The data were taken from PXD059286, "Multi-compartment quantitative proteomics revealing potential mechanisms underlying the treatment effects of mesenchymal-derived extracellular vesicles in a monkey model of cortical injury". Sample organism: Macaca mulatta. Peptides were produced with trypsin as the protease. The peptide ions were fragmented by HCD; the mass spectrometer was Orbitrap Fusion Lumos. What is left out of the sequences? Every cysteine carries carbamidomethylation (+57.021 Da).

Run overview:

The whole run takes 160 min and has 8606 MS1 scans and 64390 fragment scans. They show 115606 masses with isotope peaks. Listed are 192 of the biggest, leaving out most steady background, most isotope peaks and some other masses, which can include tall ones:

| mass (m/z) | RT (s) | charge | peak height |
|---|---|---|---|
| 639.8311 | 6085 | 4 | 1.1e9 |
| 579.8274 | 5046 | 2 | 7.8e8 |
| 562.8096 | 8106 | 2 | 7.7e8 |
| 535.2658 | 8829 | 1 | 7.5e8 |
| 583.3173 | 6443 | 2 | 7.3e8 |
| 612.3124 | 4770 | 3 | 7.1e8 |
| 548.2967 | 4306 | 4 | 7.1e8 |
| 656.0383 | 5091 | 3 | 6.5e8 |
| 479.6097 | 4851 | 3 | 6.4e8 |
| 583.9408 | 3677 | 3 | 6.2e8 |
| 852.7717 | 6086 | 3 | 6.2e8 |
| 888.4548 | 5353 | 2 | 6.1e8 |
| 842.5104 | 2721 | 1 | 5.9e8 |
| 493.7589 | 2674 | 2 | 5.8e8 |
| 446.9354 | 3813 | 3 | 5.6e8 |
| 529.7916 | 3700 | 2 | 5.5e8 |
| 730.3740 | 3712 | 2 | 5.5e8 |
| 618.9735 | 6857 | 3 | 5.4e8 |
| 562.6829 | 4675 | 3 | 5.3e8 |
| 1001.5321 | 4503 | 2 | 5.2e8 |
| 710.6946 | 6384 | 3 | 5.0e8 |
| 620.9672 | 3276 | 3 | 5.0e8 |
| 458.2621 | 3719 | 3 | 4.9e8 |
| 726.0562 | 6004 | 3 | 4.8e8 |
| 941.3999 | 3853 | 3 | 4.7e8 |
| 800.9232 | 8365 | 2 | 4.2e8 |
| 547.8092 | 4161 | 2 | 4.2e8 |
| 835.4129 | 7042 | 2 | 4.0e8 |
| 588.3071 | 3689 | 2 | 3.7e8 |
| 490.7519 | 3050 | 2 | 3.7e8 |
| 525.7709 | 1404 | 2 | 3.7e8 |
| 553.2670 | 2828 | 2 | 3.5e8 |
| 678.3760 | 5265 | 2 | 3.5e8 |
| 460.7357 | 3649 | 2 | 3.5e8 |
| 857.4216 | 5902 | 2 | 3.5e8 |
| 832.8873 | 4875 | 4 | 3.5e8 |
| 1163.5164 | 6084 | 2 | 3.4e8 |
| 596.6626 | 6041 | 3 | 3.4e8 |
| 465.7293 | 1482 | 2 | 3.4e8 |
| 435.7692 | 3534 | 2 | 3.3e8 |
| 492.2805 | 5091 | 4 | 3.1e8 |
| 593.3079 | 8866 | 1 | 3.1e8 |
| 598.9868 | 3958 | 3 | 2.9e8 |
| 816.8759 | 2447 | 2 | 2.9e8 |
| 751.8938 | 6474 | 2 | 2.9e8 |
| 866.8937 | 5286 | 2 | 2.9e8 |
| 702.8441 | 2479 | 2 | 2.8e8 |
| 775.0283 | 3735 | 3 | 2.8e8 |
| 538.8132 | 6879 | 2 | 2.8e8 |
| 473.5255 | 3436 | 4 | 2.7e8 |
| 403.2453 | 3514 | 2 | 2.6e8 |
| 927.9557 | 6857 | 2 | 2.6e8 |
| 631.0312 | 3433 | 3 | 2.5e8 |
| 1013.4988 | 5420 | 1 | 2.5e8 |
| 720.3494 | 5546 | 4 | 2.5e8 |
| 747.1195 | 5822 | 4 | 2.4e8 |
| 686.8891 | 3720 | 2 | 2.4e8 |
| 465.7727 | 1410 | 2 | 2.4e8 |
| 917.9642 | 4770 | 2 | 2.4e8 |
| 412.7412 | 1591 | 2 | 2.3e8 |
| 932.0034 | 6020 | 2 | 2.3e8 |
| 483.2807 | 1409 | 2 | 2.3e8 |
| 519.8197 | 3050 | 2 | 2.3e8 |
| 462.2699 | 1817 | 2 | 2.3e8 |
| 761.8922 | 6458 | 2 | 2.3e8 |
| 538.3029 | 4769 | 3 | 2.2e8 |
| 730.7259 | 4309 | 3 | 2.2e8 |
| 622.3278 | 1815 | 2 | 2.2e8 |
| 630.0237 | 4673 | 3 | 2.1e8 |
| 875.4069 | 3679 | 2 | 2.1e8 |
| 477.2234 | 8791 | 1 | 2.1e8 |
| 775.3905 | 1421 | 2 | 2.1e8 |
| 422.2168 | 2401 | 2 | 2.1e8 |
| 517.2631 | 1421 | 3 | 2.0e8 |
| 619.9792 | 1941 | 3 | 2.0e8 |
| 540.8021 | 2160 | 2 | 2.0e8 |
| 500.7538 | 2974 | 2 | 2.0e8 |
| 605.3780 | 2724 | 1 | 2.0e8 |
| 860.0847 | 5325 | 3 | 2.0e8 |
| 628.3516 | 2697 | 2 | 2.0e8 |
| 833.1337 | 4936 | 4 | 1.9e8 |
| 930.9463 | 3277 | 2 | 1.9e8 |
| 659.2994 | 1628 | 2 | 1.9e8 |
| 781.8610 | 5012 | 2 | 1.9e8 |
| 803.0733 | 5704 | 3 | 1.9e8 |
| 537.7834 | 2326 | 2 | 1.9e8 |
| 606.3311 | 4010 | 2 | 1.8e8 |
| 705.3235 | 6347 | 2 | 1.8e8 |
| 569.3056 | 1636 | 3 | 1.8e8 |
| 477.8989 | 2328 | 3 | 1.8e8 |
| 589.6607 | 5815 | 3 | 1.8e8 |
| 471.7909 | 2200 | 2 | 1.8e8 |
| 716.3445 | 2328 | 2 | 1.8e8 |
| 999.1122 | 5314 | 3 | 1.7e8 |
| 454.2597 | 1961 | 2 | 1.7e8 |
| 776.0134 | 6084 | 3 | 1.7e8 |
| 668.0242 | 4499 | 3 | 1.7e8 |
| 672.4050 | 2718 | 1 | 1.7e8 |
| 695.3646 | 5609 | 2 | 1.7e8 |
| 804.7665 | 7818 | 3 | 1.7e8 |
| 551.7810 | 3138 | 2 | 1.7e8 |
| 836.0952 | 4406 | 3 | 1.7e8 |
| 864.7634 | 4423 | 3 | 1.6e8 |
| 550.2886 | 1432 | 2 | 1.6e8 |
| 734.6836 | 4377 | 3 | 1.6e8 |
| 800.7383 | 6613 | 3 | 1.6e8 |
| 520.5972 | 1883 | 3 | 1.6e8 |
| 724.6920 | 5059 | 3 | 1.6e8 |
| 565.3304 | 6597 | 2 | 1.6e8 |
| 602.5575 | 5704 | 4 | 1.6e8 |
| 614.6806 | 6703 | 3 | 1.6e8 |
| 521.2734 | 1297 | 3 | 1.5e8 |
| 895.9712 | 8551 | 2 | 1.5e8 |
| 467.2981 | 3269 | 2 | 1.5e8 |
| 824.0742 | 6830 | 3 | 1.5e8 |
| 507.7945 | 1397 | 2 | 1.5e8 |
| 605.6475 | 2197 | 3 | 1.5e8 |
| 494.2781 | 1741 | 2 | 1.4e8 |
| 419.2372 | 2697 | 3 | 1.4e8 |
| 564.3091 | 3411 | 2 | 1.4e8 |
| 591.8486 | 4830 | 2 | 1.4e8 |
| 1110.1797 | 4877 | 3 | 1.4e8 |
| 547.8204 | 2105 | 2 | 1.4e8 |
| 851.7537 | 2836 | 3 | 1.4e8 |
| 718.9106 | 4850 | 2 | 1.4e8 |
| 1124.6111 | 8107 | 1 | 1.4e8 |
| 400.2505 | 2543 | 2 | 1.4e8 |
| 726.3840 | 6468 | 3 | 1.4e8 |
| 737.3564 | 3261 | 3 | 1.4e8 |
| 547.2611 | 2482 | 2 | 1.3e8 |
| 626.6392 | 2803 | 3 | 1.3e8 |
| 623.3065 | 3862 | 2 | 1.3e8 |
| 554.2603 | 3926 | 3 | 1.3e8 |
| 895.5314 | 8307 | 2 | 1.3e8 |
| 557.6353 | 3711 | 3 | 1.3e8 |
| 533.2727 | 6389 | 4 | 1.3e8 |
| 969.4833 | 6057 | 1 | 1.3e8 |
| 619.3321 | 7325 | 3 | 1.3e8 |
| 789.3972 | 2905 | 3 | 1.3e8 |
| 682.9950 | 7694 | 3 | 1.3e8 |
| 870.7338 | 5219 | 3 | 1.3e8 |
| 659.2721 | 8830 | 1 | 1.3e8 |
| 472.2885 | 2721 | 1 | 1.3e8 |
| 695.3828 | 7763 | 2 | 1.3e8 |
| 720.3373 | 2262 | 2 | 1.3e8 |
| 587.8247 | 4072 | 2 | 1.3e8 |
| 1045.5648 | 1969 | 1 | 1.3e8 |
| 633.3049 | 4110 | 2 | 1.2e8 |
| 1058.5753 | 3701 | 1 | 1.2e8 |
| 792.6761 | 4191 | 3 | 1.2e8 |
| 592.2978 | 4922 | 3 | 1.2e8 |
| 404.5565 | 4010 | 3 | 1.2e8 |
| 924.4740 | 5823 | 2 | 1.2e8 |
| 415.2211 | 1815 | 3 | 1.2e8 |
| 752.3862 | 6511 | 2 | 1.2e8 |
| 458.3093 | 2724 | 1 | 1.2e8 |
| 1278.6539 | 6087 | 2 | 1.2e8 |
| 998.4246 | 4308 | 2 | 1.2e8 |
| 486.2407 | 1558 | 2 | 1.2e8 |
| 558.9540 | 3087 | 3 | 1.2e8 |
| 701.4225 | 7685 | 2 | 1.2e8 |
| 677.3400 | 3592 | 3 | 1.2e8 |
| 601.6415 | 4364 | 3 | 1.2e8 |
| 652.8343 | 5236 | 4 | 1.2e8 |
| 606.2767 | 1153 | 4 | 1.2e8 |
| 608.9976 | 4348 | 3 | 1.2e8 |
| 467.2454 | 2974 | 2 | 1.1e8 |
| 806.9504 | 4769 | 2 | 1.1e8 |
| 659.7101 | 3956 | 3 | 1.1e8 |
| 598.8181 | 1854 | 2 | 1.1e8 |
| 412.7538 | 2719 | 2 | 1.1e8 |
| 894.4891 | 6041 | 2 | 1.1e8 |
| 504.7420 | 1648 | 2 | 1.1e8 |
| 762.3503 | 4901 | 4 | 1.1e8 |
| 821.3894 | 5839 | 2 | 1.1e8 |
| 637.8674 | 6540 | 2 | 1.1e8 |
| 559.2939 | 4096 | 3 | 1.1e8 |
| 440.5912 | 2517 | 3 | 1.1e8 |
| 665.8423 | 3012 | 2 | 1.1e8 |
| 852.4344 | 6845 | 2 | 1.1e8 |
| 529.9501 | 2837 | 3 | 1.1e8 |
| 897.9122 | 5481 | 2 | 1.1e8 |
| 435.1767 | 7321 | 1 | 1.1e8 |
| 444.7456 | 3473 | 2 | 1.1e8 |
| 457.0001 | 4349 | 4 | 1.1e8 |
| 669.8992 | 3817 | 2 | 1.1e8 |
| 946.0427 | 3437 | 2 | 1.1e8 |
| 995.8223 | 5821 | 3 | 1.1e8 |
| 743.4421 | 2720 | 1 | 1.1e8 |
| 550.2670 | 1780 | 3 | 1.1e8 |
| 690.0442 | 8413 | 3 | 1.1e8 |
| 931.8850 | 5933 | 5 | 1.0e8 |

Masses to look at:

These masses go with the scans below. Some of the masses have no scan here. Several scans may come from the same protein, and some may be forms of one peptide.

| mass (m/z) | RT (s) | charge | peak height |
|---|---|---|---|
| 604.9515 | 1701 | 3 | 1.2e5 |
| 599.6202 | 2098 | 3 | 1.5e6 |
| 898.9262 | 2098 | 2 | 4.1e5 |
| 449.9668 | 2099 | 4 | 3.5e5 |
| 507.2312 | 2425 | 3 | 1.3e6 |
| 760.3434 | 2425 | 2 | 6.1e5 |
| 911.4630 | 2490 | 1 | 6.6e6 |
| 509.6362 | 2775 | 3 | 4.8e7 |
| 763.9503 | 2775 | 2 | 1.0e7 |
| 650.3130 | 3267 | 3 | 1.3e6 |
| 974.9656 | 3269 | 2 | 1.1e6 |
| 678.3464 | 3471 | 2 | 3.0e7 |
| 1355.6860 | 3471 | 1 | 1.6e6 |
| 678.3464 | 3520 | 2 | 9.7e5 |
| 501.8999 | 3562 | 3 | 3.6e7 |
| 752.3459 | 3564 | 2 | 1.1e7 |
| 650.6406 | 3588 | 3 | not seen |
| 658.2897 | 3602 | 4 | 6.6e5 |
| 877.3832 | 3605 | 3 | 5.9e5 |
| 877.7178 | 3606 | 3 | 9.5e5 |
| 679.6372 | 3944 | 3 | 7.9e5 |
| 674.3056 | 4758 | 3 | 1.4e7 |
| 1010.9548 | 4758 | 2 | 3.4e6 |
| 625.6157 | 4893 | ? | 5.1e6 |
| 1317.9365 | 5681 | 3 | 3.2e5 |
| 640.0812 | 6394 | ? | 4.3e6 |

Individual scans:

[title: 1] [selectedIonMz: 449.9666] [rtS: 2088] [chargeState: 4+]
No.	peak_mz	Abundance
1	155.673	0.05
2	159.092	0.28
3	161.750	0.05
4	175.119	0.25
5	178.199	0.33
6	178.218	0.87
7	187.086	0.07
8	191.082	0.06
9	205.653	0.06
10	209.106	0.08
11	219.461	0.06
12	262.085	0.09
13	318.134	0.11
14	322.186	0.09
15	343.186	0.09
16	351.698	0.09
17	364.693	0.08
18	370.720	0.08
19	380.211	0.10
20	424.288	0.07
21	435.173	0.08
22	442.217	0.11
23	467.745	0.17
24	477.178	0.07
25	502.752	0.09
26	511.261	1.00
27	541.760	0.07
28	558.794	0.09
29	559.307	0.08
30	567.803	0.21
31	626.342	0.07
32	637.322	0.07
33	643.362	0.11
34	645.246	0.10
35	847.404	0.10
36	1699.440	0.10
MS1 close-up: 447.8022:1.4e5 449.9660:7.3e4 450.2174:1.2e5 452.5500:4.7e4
Fragment annotation: immonium W 159.092 | y1 175.119 | b2 262.085 | y5-NH3 2+ 343.186 | y5 2+ 351.698 | y7 2+ 467.745 | b4 477.178 | y8-NH3 2+ 502.752 | y8 2+ 511.261 | y9-H2O 2+ 558.794 | y9 2+ 567.803 | b5-H2O 645.246
Best hit: TCQSWLSMTPHRHR
Certainty: 0.99

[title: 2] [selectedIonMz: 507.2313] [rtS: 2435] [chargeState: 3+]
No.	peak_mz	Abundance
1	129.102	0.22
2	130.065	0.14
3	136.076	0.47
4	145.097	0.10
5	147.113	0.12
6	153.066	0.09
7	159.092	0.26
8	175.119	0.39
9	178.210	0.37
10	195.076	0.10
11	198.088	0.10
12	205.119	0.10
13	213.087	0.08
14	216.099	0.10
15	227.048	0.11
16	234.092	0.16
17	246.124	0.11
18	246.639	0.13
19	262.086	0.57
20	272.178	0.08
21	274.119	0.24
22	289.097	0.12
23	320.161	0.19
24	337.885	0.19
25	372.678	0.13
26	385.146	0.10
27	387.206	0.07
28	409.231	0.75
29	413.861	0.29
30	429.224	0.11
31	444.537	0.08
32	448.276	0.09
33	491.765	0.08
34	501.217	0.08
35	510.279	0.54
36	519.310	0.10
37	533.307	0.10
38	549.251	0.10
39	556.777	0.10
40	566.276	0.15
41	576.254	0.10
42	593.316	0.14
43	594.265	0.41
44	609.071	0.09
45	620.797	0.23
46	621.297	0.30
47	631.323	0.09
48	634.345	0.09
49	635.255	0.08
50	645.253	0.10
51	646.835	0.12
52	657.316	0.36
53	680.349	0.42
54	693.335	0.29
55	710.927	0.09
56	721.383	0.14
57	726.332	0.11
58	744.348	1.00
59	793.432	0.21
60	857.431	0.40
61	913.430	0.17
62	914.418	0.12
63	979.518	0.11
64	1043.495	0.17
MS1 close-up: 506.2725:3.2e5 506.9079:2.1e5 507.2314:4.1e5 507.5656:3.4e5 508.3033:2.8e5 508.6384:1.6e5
Compared with scan 1, this peptide measures about 277.17 Da lighter. Shared peaks include that scan's b2 and y1. Moved by the same mass, divided by the ion's charge: that scan's y8 2+ to 372.678 (y6 2+ here), y9 2+ to 429.224 (y7 2+ here).
Fragment annotation: immonium W 159.092 | y1 175.119 | int. QS-H2O 198.088 | y3 2+ 205.119 | int. QS 216.099 | a2 234.092 | int. SW-CO 246.124 | y4-H2O 2+ 246.639 | b2 262.086 | int. SW 274.119 | int. CQ 289.097 | y6 2+ 372.678 | int. SWL 387.206 | y3 409.231 | y7 2+ 429.224 | y4 510.279 | y9-H2O 2+ 556.777 | y5-CH4SO 593.316 | y10-H2O 2+ 620.797 | y10-NH3 2+ 621.297 | b5-H2O 645.253 | y5 657.316 | y6-CH4SO 680.349 | y6-H2O 726.332 | y6 744.348 | y7-CH4SO 793.432 | y7 857.431 | y8-CH4SO 979.518
Best hit: TCQSWLSM[+15.9949]TPHR
Certainty: 0.99

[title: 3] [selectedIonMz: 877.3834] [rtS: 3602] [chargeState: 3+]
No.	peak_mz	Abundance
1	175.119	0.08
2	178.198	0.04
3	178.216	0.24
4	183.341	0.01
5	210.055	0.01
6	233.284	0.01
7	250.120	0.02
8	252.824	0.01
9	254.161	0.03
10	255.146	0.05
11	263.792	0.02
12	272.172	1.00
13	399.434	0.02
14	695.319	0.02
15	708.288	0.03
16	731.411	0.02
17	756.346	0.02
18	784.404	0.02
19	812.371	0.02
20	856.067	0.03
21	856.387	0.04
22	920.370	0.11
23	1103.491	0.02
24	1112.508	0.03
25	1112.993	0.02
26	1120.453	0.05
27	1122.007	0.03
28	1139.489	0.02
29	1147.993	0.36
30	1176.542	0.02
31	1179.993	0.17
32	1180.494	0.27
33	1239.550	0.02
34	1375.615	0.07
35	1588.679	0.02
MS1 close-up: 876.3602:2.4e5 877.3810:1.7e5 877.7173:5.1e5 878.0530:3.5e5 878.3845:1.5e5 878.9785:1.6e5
Fragment annotation: y1 175.119 | a2 250.120 | y2-H2O 254.161 | y2-NH3 255.146 | y2 272.172 | b11 2+ 695.319 | b5 708.288 | b7 920.370 | b9 1120.453 | b18 2+ 1179.993 | b18 2+ M+1 1180.494
Best hit: NYCRNPDAEIRPWCYTM[+15.9949]DPR
Certainty: 0.90

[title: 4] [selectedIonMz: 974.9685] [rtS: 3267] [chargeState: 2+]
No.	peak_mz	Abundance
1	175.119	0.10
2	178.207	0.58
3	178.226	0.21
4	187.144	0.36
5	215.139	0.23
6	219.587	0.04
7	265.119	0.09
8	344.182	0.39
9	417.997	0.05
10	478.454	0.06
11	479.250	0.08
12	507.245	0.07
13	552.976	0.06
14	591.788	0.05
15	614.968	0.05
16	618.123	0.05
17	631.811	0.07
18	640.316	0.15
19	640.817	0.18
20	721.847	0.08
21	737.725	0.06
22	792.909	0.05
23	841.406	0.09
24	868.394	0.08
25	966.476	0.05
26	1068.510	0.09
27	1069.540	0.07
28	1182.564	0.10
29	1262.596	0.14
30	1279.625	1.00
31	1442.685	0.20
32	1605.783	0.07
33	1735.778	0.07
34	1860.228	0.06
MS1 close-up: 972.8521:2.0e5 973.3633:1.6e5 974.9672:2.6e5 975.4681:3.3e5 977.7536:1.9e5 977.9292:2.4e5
Fragment annotation: y1 175.119 | a2 187.144 | b2 215.139 | b3 344.182 | a4 479.250 | b4 507.245 | y10 2+ 591.788 | y11 2+ 640.316 | y11 2+ M+1 640.817 | y12 2+ 721.847 | y6 841.406 | y10 1182.564 | y11-NH3 1262.596 | y11 1279.625 | y12 1442.685
Best hit: TIEYYPNGGLTKNYCR
Certainty: 0.99

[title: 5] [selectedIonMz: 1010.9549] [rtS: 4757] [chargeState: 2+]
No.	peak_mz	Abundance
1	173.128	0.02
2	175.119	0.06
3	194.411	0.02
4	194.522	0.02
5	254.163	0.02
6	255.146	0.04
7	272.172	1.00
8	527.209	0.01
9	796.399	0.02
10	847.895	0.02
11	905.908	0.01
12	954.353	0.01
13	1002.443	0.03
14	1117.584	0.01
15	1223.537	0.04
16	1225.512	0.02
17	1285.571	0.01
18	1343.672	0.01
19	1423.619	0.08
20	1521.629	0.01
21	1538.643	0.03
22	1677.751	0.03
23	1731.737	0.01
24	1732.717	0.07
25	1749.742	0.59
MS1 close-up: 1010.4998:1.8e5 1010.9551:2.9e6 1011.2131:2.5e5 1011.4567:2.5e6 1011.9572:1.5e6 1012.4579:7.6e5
Fragment annotation: y1 175.119 | y2-H2O 254.163 | y2-NH3 255.146 | y2 272.172 | b5 527.209 | b7 796.399 | y13 2+ 847.895 | precursor-NH3 2+ 1002.443 | y9 1225.512 | y13-NH3 1677.751 | b14-H2O 1731.737 | b14-NH3 1732.717 | b14 1749.742
Best hit: NPDAEIRPWCYTMDPR
Certainty: 0.90

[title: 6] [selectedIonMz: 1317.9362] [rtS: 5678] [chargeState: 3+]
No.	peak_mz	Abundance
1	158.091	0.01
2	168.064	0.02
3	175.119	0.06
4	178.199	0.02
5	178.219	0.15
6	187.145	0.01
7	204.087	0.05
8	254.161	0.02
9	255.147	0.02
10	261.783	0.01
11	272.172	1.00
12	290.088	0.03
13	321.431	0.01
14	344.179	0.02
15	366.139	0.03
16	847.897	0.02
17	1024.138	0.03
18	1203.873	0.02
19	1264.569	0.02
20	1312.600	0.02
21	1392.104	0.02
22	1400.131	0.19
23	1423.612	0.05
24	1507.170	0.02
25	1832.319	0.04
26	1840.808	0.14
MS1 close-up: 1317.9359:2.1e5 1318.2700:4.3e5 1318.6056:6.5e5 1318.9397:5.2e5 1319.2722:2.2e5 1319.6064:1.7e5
Fragment annotation: y1-NH3 158.091 | y1 175.119 | a2 187.145 | y2-H2O 254.161 | y2-NH3 255.147 | y2 272.172 | b3 344.179 | y13 2+ 847.897 | y24 2+ 1507.170 | b30-NH3 2+ 1832.319 | b30 2+ 1840.808
Best hit: TIEYYPN[+0.9840]GGLTKNYCRNPDAEIRPWCYTMDPR
Certainty: 0.50
Could also be: TIEYYPNGGLTKN[+0.9840]YCRNPDAEIRPWCYTMDPR - 0.05

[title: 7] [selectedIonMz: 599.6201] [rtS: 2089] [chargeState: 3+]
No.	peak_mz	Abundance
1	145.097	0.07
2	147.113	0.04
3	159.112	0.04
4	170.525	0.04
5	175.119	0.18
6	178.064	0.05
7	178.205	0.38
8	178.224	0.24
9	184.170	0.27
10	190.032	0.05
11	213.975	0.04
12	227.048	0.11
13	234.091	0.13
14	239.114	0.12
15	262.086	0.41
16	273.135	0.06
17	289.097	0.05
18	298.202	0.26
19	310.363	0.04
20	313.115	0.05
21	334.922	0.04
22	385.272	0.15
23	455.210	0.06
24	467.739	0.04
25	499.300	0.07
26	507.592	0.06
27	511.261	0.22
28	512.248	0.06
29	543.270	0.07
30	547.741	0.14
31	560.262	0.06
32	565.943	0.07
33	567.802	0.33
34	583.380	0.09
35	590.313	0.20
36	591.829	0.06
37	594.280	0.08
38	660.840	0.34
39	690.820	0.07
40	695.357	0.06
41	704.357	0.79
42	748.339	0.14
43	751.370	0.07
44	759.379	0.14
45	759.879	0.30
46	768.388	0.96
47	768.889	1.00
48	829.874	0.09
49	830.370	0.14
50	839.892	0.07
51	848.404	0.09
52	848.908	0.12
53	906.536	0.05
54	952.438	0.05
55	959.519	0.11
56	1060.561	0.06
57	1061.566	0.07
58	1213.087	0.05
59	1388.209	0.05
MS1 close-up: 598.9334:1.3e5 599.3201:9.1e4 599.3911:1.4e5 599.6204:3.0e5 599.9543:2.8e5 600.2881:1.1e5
Same neutral mass as scan 1, in a different charge state and at about the same time. Shared peaks include that scan's b2, y1, y7 2+, y8 2+ and y9 2+.
Fragment annotation: y1 175.119 | a2 234.091 | b2 262.086 | int. CQ 289.097 | y7 2+ 467.739 | y8 2+ 511.261 | y9 2+ 567.802 | y10 2+ 660.840 | y11-H2O 2+ 695.357 | y11 2+ 704.357 | y12-H2O 2+ 759.379 | y12-NH3 2+ 759.879 | y12 2+ 768.388 | y12 2+ M+1 768.889 | y13-NH3 2+ 839.892 | y13 2+ 848.404 | y13 2+ M+1 848.908
Best hit: TCQSWLSMTPHRHR
Certainty: 0.99

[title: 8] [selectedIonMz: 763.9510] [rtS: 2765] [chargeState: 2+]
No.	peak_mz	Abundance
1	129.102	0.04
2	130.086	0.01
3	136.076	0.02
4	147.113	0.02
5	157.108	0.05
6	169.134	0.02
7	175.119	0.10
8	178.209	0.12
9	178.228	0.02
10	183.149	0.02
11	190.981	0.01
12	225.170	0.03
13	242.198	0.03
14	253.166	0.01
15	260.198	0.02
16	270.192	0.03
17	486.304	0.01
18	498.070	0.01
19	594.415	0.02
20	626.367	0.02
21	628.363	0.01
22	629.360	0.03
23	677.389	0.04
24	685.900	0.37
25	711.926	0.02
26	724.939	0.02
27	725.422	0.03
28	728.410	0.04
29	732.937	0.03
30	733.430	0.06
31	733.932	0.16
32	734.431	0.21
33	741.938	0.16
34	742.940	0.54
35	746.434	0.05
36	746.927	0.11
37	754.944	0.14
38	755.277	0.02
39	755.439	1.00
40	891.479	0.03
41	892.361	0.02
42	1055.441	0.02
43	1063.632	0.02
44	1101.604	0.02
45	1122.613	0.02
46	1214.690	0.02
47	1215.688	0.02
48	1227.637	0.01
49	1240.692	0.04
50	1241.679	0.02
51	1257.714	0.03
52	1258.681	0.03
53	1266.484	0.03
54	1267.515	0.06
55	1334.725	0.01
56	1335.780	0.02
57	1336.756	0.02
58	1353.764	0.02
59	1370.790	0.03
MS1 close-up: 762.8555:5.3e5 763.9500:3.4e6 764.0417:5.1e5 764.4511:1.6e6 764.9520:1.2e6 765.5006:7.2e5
Fragment annotation: immonium Y 136.076 | y1-H2O 157.108 | y1 175.119 | a2 242.198 | b2-NH3 253.166 | b2 270.192 | b11 2+ 626.367 | y11 2+ 629.360 | y12-NH3 2+ 677.389 | y12 2+ 685.900 | y7 728.410 | precursor-H2O 2+ 754.944 | precursor-NH3 2+ 755.439 | y8 891.479 | b9-H2O 1063.632 | y11-NH3 1240.692 | y11 1257.714 | y12-NH3 1353.764 | y12 1370.790
Best hit: RIPLRYPNAGLTR
Certainty: 0.98

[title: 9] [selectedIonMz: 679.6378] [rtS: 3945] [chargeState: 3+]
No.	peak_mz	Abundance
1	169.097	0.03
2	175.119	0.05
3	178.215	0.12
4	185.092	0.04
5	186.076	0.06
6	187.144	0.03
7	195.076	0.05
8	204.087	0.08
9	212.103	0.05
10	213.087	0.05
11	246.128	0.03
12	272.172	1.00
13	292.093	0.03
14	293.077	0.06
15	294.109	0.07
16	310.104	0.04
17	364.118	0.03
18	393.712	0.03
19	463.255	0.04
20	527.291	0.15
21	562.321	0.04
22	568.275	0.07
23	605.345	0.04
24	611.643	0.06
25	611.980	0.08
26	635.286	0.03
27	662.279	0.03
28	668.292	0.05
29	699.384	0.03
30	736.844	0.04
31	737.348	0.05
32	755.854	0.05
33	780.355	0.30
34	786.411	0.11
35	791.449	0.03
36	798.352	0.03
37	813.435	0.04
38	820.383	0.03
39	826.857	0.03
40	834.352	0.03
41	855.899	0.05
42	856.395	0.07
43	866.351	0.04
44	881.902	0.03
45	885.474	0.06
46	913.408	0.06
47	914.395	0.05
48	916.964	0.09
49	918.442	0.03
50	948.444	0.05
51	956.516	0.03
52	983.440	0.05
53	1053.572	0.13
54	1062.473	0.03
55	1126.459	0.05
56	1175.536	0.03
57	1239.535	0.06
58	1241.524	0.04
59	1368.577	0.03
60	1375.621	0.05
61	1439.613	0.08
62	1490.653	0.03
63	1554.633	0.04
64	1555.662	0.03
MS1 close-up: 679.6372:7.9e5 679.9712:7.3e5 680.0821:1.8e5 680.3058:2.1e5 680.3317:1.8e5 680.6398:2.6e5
Compared with scan 5, this peptide measures about 16.00 Da heavier. Shared peaks include that scan's y1 and y2. Shifted by that mass, divided by the ion's charge: scan 5's y9 to 1241.524, y13 2+ to 855.899.
Fragment annotation: y1 175.119 | b2-NH3 195.076 | b2 212.103 | y2 272.172 | b3-NH3 310.104 | int. TM[+15.9949]D 364.118 | y5 635.286 | y11 2+ 755.854 | y6 798.352 | y12 2+ 820.383 | y13 2+ 855.899 | y13 2+ M+1 856.395 | y14 2+ 913.408 | y8-H2O 1126.459 | b10 1239.535 | y9 1241.524
Best hit: NPDAEIRPWCYTM[+15.9949]DPR
Certainty: 0.99

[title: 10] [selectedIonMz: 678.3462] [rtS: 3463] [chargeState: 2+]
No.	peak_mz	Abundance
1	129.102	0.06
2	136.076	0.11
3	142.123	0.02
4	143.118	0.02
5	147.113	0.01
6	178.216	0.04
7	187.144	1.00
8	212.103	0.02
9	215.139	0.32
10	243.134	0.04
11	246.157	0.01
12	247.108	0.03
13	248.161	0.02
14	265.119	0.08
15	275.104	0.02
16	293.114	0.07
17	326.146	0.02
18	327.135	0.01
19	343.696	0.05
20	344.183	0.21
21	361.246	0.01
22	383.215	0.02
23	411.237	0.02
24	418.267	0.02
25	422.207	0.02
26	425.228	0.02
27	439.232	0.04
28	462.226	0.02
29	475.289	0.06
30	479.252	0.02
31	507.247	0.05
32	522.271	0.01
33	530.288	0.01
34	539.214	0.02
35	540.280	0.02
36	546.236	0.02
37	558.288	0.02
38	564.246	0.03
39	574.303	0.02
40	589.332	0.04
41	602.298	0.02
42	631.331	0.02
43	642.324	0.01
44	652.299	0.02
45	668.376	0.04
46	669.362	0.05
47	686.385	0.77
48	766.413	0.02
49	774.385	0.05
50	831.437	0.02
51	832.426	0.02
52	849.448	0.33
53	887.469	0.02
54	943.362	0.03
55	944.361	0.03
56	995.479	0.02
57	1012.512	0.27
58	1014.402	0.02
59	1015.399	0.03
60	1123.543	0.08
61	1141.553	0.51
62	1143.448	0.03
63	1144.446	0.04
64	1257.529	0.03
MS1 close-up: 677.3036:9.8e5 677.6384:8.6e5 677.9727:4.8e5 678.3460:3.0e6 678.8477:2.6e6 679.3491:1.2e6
Compared with scan 4, the neutral mass is about 593.24 Da lighter. The peaks in common include scan 4's b2, b3 and b4. Shifted by that mass, divided by the ion's charge: scan 4's y6 to 248.161 (y2 here), y10 to 589.332 (y6 here), y11 to 686.385 (y7 here), y11 2+ to 343.696 (y7 2+ here), y12 to 849.448 (y8 here).
Fragment annotation: y1-H2O 129.102 | immonium Y 136.076 | y1 147.113 | a2 187.144 | int. PN 212.103 | b2 215.139 | int. IE 243.134 | y2 248.161 | int. EY-CO 265.119 | int. EY-H2O 275.104 | int. EY 293.114 | int. PNGG 326.146 | int. YY 327.135 | y7 2+ 343.696 | b3 344.183 | y3 361.246 | y4 418.267 | y8 2+ 425.228 | int. PNGGL 439.232 | y5 475.289 | a4 479.252 | b4 507.247 | int. PNGGLT 540.280 | y6 589.332 | b5-H2O 652.299 | y7-H2O 668.376 | y7-NH3 669.362 | y7 686.385 | y8-H2O 831.437 | y8-NH3 832.426 | y8 849.448 | y9-NH3 995.479 | y9 1012.512 | y10-H2O 1123.543 | y10 1141.553
Best hit: TIEYYPNGGLTK
Certainty: 0.99

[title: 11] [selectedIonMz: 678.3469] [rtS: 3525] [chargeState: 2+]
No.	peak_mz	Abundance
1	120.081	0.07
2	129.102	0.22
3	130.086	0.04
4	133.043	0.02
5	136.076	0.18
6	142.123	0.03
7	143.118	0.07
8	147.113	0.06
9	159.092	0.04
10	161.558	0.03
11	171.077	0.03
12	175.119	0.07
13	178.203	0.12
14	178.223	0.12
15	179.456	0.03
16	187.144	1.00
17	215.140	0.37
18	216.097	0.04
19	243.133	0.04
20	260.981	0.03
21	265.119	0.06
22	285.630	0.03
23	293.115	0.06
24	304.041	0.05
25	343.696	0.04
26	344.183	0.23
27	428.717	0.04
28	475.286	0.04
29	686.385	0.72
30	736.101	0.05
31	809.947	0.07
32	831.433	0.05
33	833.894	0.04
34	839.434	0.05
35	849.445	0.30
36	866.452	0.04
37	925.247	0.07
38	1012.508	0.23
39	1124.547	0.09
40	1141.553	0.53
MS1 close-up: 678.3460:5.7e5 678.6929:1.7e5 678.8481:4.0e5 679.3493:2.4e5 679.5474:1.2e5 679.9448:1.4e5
The same precursor as scan 10. The peaks in common include that scan's b3, y1, y5, y7, y7 2+, y8, y9 and y10.
Fragment annotation: y1-H2O 129.102 | y1-NH3 130.086 | immonium Y 136.076 | y1 147.113 | a2 187.144 | b2 215.140 | int. IE 243.133 | int. EY-CO 265.119 | int. EY 293.115 | y7 2+ 343.696 | b3 344.183 | y5 475.286 | y7 686.385 | y8-H2O 831.433 | y8 849.445 | y9 1012.508 | y10 1141.553
Best hit: TIEYYPNGGLTK
Certainty: 0.99

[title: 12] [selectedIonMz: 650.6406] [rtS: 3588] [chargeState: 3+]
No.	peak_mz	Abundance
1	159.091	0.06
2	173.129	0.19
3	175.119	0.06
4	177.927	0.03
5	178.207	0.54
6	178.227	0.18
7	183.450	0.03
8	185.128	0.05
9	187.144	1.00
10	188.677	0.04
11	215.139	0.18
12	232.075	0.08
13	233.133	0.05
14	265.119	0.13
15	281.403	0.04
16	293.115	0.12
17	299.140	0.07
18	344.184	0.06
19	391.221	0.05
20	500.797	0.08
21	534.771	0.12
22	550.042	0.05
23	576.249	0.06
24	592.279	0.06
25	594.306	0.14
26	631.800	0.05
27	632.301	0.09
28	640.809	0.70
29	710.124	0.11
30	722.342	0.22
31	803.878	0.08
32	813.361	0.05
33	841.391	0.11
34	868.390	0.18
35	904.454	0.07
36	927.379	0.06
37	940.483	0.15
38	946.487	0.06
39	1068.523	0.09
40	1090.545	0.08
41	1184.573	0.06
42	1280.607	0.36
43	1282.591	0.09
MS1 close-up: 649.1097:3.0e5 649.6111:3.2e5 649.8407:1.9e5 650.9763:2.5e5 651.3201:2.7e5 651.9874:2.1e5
Compared with scan 4, the neutral mass is about 0.98 Da heavier. Recurring here: that scan's b2, b3, y1 and y6. Shifted by that mass, divided by the ion's charge: scan 4's y10 2+ to 592.279, y11 to 1280.607, y11 2+ to 640.809, y12 2+ to 722.342.
Fragment annotation: y1 175.119 | a2 187.144 | b2 215.139 | int. EY-CO 265.119 | int. EY 293.115 | b3 344.184 | y9 2+ 534.771 | y10 2+ 592.279 | y11-H2O 2+ 631.800 | y11-NH3 2+ 632.301 | y11 2+ 640.809 | y12 2+ 722.342 | y13 2+ 803.878 | y6 841.391 | y14 2+ 868.390 | y9 1068.523 | y11 1280.607
Best hit: TIEYYPN[+0.9840]GGLTKNYCR
Certainty: 0.99

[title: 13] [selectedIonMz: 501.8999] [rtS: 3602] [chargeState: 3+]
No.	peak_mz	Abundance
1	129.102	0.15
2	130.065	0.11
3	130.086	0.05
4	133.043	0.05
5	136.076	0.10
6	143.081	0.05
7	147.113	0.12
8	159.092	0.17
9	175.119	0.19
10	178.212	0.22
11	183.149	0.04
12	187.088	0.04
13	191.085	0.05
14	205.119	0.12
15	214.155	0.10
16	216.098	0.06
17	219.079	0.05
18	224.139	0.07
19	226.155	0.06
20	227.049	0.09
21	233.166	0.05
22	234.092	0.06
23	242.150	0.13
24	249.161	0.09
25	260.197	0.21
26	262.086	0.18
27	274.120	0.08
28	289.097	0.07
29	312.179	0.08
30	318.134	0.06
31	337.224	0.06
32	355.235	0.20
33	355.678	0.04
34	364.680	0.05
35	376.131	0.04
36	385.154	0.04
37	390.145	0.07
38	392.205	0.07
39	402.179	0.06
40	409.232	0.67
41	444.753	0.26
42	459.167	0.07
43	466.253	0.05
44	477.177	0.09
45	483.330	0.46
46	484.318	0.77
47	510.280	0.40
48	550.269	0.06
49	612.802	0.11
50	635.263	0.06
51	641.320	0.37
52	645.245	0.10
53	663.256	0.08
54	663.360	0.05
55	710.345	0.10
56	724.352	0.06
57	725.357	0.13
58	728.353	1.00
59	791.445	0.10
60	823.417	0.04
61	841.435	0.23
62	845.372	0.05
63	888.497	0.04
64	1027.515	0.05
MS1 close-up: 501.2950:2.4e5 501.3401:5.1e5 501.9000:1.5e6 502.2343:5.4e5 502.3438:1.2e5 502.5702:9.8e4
Against scan 2, this peptide measures about 15.99 Da lighter. The peaks in common include that scan's b2, y1, y3, y3 2+ and y4. Moved by the same mass, divided by the ion's charge: that scan's y5 to 641.320, y6 to 728.353, y6 2+ to 364.680, y7 to 841.435.
Fragment annotation: immonium C(cam) 133.043 | immonium W 159.092 | y1 175.119 | int. SM-CO 191.085 | y3 2+ 205.119 | int. QS 216.098 | int. SM 219.079 | a2 234.092 | b2 262.086 | int. SW 274.120 | int. CQ 289.097 | y2 312.179 | y6-H2O 2+ 355.678 | y6 2+ 364.680 | int. CQS 376.131 | b3 390.145 | y3-NH3 392.205 | int. QSW 402.179 | y3 409.232 | b4-H2O 459.167 | b4 477.177 | y4 510.280 | y10-H2O 2+ 612.802 | a5 635.263 | y5 641.320 | b5-H2O 645.245 | b5 663.256 | y6-H2O 710.345 | y6 728.353 | y7 841.435 | y8 1027.515
Best hit: TCQSWLSMTPHR
Certainty: 0.99

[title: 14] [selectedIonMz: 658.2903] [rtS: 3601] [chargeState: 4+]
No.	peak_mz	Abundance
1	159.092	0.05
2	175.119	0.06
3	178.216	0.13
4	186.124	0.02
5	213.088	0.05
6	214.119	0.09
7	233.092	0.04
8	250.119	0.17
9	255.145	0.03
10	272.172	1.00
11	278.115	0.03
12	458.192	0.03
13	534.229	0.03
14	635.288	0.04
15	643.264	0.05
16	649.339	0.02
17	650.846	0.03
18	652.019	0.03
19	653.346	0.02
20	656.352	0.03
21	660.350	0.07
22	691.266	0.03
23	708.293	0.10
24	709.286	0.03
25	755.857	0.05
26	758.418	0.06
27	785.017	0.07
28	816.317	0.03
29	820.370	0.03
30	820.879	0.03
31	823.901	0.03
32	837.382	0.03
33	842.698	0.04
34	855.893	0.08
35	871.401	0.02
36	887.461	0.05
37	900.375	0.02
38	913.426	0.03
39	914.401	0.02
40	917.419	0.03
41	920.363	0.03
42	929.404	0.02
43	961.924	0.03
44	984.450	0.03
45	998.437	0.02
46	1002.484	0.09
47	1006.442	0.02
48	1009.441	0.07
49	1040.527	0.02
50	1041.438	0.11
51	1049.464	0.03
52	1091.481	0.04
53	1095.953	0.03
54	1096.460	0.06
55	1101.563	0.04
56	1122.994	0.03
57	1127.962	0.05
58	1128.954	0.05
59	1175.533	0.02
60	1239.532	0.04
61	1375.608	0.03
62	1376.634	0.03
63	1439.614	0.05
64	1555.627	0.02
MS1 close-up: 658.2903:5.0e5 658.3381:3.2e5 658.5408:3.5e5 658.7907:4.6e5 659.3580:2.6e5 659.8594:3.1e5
The same neutral mass as scan 3, in a different charge state and at about the same time. Recurring here: scan 3's b5, b7, y1 and y2.
Fragment annotation: immonium W 159.092 | y1 175.119 | int. PD 213.088 | a2 250.119 | y2-NH3 255.145 | y2 272.172 | b2 278.115 | y4 534.229 | y5 635.288 | b5-NH3 691.266 | b5 708.293 | y11 2+ 755.857 | y18 3+ 785.017 | y12 2+ 820.370 | y12 2+ M+1 820.879 | y13 2+ 855.893 | b7 920.363 | y15 2+ 961.924 | b15 2+ 998.437
Best hit: NYCRNPDAEIRPWCYTM[+15.9949]DPR
Certainty: 0.90

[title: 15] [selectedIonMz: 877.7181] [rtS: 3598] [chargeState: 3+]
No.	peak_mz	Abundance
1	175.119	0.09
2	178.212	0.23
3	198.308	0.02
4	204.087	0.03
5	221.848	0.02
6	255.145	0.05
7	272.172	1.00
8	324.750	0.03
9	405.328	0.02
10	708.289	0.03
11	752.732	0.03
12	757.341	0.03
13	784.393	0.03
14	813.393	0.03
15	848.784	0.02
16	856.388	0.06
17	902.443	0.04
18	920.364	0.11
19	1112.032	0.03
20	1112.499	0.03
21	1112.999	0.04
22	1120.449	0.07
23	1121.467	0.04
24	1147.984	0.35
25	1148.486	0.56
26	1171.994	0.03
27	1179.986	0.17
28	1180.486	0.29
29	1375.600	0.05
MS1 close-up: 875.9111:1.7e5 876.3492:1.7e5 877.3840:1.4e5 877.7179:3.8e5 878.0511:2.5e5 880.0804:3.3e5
Fragment annotation: y1 175.119 | y2-NH3 255.145 | y2 272.172 | b5 708.289 | b7 920.364 | b9 1120.449 | b18 2+ 1179.986 | b18 2+ M+1 1180.486
Best hit: NYCRNPDAEIRPWCYTM[+15.9949]DPR picked at isotope +1
Certainty: 0.45
Could also be: NYCRNPDAEIRPW[+15.9949]CYTMDPR picked at isotope +1 - 0.40; NYCRNPDAEIRP[+15.9949]WCYTMDPR picked at isotope +1 - 0.05
Too few site-determining ions to place the modification firmly.

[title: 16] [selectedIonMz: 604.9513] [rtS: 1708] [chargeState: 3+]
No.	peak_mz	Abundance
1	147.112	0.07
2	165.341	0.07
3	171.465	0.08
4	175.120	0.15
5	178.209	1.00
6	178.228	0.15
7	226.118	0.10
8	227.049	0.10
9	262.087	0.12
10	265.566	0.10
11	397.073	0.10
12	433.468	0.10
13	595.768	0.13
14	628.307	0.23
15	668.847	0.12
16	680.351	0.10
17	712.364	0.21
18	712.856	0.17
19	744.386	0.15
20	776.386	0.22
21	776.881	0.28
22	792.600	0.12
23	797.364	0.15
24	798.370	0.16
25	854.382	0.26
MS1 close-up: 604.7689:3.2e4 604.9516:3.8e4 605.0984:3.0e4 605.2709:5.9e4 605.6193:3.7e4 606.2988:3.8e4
Compared with scan 7, the neutral mass is about 15.99 Da heavier. Recurring here: scan 7's b2 and y1. Shifted by that mass, divided by the ion's charge: that scan's y10 2+ to 668.847, y12 2+ to 776.386.
Fragment annotation: y1 175.120 | b2 262.087 | y10 2+ 668.847 | y12-CH4SO 2+ 744.386 | y12 2+ 776.386 | y12 2+ M+1 776.881
Best hit: TCQSWLSM[+15.9949]TPHRHR
Certainty: 0.90

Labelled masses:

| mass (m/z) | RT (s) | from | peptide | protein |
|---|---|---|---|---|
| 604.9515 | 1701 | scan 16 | TCQSWLSM[+15.9949]TPHRHR | LPA |
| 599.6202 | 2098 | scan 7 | TCQSWLSMTPHRHR | LPA |
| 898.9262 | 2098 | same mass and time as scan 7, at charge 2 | TCQSWLSMTPHRHR | LPA |
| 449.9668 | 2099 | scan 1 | TCQSWLSMTPHRHR | LPA |
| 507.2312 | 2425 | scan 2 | TCQSWLSM[+15.9949]TPHR | LPA |
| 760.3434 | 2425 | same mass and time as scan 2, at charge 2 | TCQSWLSM[+15.9949]TPHR | LPA |
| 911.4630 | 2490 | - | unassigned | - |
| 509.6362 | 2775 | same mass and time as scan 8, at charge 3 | RIPLRYPNAGLTR | LPA |
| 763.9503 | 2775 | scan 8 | RIPLRYPNAGLTR | LPA |
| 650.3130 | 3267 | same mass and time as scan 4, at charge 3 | TIEYYPNGGLTKNYCR | LPA |
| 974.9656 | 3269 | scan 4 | TIEYYPNGGLTKNYCR | LPA |
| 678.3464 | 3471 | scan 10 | TIEYYPNGGLTK | LPA |
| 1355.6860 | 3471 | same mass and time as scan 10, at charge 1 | TIEYYPNGGLTK | LPA |
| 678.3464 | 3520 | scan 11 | TIEYYPNGGLTK | LPA |
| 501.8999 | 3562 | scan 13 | TCQSWLSMTPHR | LPA |
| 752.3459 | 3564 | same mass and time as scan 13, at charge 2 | TCQSWLSMTPHR | LPA |
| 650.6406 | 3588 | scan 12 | TIEYYPN[+0.9840]GGLTKNYCR | LPA |
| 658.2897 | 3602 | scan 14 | NYCRNPDAEIRPWCYTM[+15.9949]DPR | LPA |
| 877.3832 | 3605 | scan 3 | NYCRNPDAEIRPWCYTM[+15.9949]DPR | LPA |
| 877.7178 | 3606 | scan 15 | NYCRNPDAEIRPWCYTM[+15.9949]DPR picked at isotope +1 (site uncertain) | LPA |
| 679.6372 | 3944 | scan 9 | NPDAEIRPWCYTM[+15.9949]DPR | LPA |
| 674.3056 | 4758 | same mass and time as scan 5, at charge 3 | NPDAEIRPWCYTMDPR | LPA |
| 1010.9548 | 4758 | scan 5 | NPDAEIRPWCYTMDPR | LPA |
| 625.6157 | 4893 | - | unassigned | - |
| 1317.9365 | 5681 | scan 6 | TIEYYPN[+0.9840]GGLTKNYCRNPDAEIRPWCYTMDPR (only a guess) | LPA, if the peptide is right |
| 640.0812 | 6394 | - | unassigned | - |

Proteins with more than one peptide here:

- Scans 1, 2, 3, 4, 5, 7, 8, 9, 10, 11, 12, 13, 14, 15 and 16: 7 peptides of Apolipoprotein(a) (LPA, P14417). These scans cover residues 761-792 and 860-886 of its 1420 residues. Scan 6 may belong here too.